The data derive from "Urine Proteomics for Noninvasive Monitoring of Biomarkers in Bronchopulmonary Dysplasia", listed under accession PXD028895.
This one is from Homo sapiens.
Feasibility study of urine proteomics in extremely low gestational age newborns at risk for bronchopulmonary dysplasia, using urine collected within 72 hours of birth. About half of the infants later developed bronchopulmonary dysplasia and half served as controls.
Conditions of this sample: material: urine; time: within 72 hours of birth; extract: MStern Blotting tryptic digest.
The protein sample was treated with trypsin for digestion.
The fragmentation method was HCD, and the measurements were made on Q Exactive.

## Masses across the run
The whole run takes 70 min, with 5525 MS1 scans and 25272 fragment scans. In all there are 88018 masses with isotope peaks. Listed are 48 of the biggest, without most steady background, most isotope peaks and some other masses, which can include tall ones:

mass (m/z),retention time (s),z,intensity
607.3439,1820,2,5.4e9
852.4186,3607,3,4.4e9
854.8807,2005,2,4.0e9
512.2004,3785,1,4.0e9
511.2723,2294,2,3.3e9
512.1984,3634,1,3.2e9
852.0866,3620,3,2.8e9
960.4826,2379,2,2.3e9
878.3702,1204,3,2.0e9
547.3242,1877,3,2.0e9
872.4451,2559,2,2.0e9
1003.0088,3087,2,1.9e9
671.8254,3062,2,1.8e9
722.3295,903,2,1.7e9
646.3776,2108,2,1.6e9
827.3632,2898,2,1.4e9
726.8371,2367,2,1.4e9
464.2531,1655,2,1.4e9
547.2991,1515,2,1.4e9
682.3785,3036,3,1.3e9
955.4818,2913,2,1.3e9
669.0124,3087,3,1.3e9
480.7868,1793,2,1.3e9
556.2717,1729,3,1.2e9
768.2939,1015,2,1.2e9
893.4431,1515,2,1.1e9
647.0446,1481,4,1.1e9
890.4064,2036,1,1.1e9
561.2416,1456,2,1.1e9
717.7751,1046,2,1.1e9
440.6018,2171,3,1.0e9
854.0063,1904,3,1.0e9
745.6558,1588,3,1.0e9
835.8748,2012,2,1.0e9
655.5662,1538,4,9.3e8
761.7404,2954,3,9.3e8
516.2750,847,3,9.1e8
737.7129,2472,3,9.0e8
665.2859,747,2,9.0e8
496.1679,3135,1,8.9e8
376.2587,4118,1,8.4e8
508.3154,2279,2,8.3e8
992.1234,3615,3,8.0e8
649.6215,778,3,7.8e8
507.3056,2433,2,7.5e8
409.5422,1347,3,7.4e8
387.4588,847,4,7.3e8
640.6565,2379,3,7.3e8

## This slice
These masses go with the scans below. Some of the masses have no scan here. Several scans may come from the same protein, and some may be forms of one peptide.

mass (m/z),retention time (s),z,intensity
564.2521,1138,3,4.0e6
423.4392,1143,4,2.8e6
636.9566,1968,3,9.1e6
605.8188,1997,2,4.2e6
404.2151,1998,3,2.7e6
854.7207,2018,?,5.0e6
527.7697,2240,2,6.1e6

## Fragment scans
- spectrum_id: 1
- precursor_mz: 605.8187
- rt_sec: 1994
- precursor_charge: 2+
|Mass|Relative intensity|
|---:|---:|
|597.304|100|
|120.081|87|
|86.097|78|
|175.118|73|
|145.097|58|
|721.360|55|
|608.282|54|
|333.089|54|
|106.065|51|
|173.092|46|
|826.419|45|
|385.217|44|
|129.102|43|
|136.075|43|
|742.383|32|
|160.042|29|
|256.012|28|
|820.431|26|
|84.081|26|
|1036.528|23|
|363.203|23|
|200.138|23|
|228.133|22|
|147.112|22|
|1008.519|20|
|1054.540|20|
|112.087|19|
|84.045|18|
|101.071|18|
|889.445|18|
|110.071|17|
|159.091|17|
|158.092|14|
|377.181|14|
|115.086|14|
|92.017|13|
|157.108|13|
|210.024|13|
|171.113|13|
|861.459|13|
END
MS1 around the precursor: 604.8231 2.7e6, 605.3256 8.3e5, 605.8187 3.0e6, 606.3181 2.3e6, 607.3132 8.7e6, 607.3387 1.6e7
Peak identities:
86.097 → Imm-L/I
112.087 → Imm-R-NH3
120.081 → Imm-F
157.108 → y1-H2O+
158.092 → y1-NH3+
175.118 → y1+
385.217 → b3+
597.304 → prec-NH3++
742.383 → b7+
826.419 → y7+
861.459 → a8+
889.445 → b8+
1008.519 → a9+
1036.528 → b9+
1054.540 → y9+
Top candidate: RLDGSVNFFR (confidence 99%)

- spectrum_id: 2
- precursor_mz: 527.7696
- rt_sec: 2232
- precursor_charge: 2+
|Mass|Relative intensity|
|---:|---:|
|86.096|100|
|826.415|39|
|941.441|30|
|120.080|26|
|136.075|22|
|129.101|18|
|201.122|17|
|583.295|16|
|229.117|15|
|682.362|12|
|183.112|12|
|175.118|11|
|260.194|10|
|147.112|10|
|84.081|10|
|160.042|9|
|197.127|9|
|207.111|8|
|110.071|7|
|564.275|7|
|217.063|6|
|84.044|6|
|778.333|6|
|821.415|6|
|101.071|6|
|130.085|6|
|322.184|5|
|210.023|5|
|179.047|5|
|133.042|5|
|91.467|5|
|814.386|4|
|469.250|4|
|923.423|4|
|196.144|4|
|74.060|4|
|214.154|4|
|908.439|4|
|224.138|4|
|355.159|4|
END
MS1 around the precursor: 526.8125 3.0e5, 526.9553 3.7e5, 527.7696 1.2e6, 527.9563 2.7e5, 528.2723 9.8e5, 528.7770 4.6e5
Against scan 1, the neutral mass is about 156.10 Da lighter. Recurring here: scan 1's y1+ and y7+. Moved by the same mass: that scan's b3+ to 229.117 (b2+ here).
Peak identities:
86.096 → Imm-L/I
120.080 → Imm-F
175.118 → y1+
201.122 → a2+
229.117 → b2+
322.184 → y2+
355.159 → b4-H2O+
469.250 → y3+
583.295 → y4+
682.362 → y5+
826.415 → y7+
923.423 → y8-H2O+
941.441 → y8+
Top candidate: LDGSVNFFR (confidence 99%)

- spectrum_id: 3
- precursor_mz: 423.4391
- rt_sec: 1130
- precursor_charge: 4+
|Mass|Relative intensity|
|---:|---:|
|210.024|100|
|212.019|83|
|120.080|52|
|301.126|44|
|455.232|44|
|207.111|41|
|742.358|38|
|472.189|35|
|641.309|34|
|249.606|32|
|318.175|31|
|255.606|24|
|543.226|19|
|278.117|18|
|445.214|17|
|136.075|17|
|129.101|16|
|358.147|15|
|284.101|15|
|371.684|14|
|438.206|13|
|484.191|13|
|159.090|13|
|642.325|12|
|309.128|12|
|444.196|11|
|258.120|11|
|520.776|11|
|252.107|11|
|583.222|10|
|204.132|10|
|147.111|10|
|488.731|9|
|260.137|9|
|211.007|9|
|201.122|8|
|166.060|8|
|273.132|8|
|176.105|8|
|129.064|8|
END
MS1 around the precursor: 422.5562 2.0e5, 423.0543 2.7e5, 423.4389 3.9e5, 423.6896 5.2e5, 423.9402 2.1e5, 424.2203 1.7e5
Peak identities:
120.080 → Imm-F
129.064 → int(AG)
129.101 → y1-H2O+
136.075 → Imm-Y
147.111 → y1+
159.090 → Imm-W
204.132 → y2+
252.107 → int(HN)
273.132 → a2+
301.126 → b2+
309.128 → int(HGN)
318.175 → y3+
358.147 → b3+
371.684 → y6++
438.206 → y4-NH3+
444.196 → a4+
445.214 → y7++
455.232 → y4+
472.189 → b4+
488.731 → y8++
543.226 → b5+
583.222 → b6-NH3+
641.309 → y5+
742.358 → y6+
Top candidate: YHGNAGDSFTWHNGK (confidence 99%)

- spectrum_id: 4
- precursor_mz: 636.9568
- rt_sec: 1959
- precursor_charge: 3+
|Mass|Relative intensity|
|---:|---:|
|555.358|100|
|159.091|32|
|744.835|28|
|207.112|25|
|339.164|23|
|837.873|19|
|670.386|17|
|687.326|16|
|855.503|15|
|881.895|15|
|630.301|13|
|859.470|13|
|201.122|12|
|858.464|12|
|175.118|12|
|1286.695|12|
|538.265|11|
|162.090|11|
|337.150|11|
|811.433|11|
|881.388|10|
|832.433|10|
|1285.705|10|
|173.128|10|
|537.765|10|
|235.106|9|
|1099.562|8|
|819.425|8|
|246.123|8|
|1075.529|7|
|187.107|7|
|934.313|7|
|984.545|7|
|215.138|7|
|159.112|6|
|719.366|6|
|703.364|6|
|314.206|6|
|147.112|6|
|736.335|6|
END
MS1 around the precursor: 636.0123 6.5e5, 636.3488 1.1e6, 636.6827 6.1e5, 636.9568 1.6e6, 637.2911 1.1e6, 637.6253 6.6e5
Peak identities:
147.112 → y1+
159.091 → Imm-W
187.107 → y2-NH3+
537.765 → y10++
538.265 → y10++ M+1
630.301 → y12++
687.326 → y14++
Top candidate: TSYSPGGQGAGAQPEMWGK (confidence 60%); else anything else (confidence 40%)

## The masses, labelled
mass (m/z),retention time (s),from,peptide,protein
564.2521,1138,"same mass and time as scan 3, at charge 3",YHGNAGDSFTWHNGK,ANGPTL2
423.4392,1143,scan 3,YHGNAGDSFTWHNGK,ANGPTL2
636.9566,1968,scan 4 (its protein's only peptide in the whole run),TSYSPGGQGAGAQPEMWGK (uncertain),"PRICKLE2, if the peptide is right (rests on one peptide)"
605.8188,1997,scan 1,RLDGSVNFFR,ANGPTL2
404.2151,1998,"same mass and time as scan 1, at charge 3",RLDGSVNFFR,ANGPTL2
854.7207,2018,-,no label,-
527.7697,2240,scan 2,LDGSVNFFR,ANGPTL2

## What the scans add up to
- Scans 1, 2 and 3: 3 peptides of Angiopoietin-related protein 2 (ANGPTL2, Q9UKU9). These scans cover residues 322-331 and 400-414 of its 493 residues.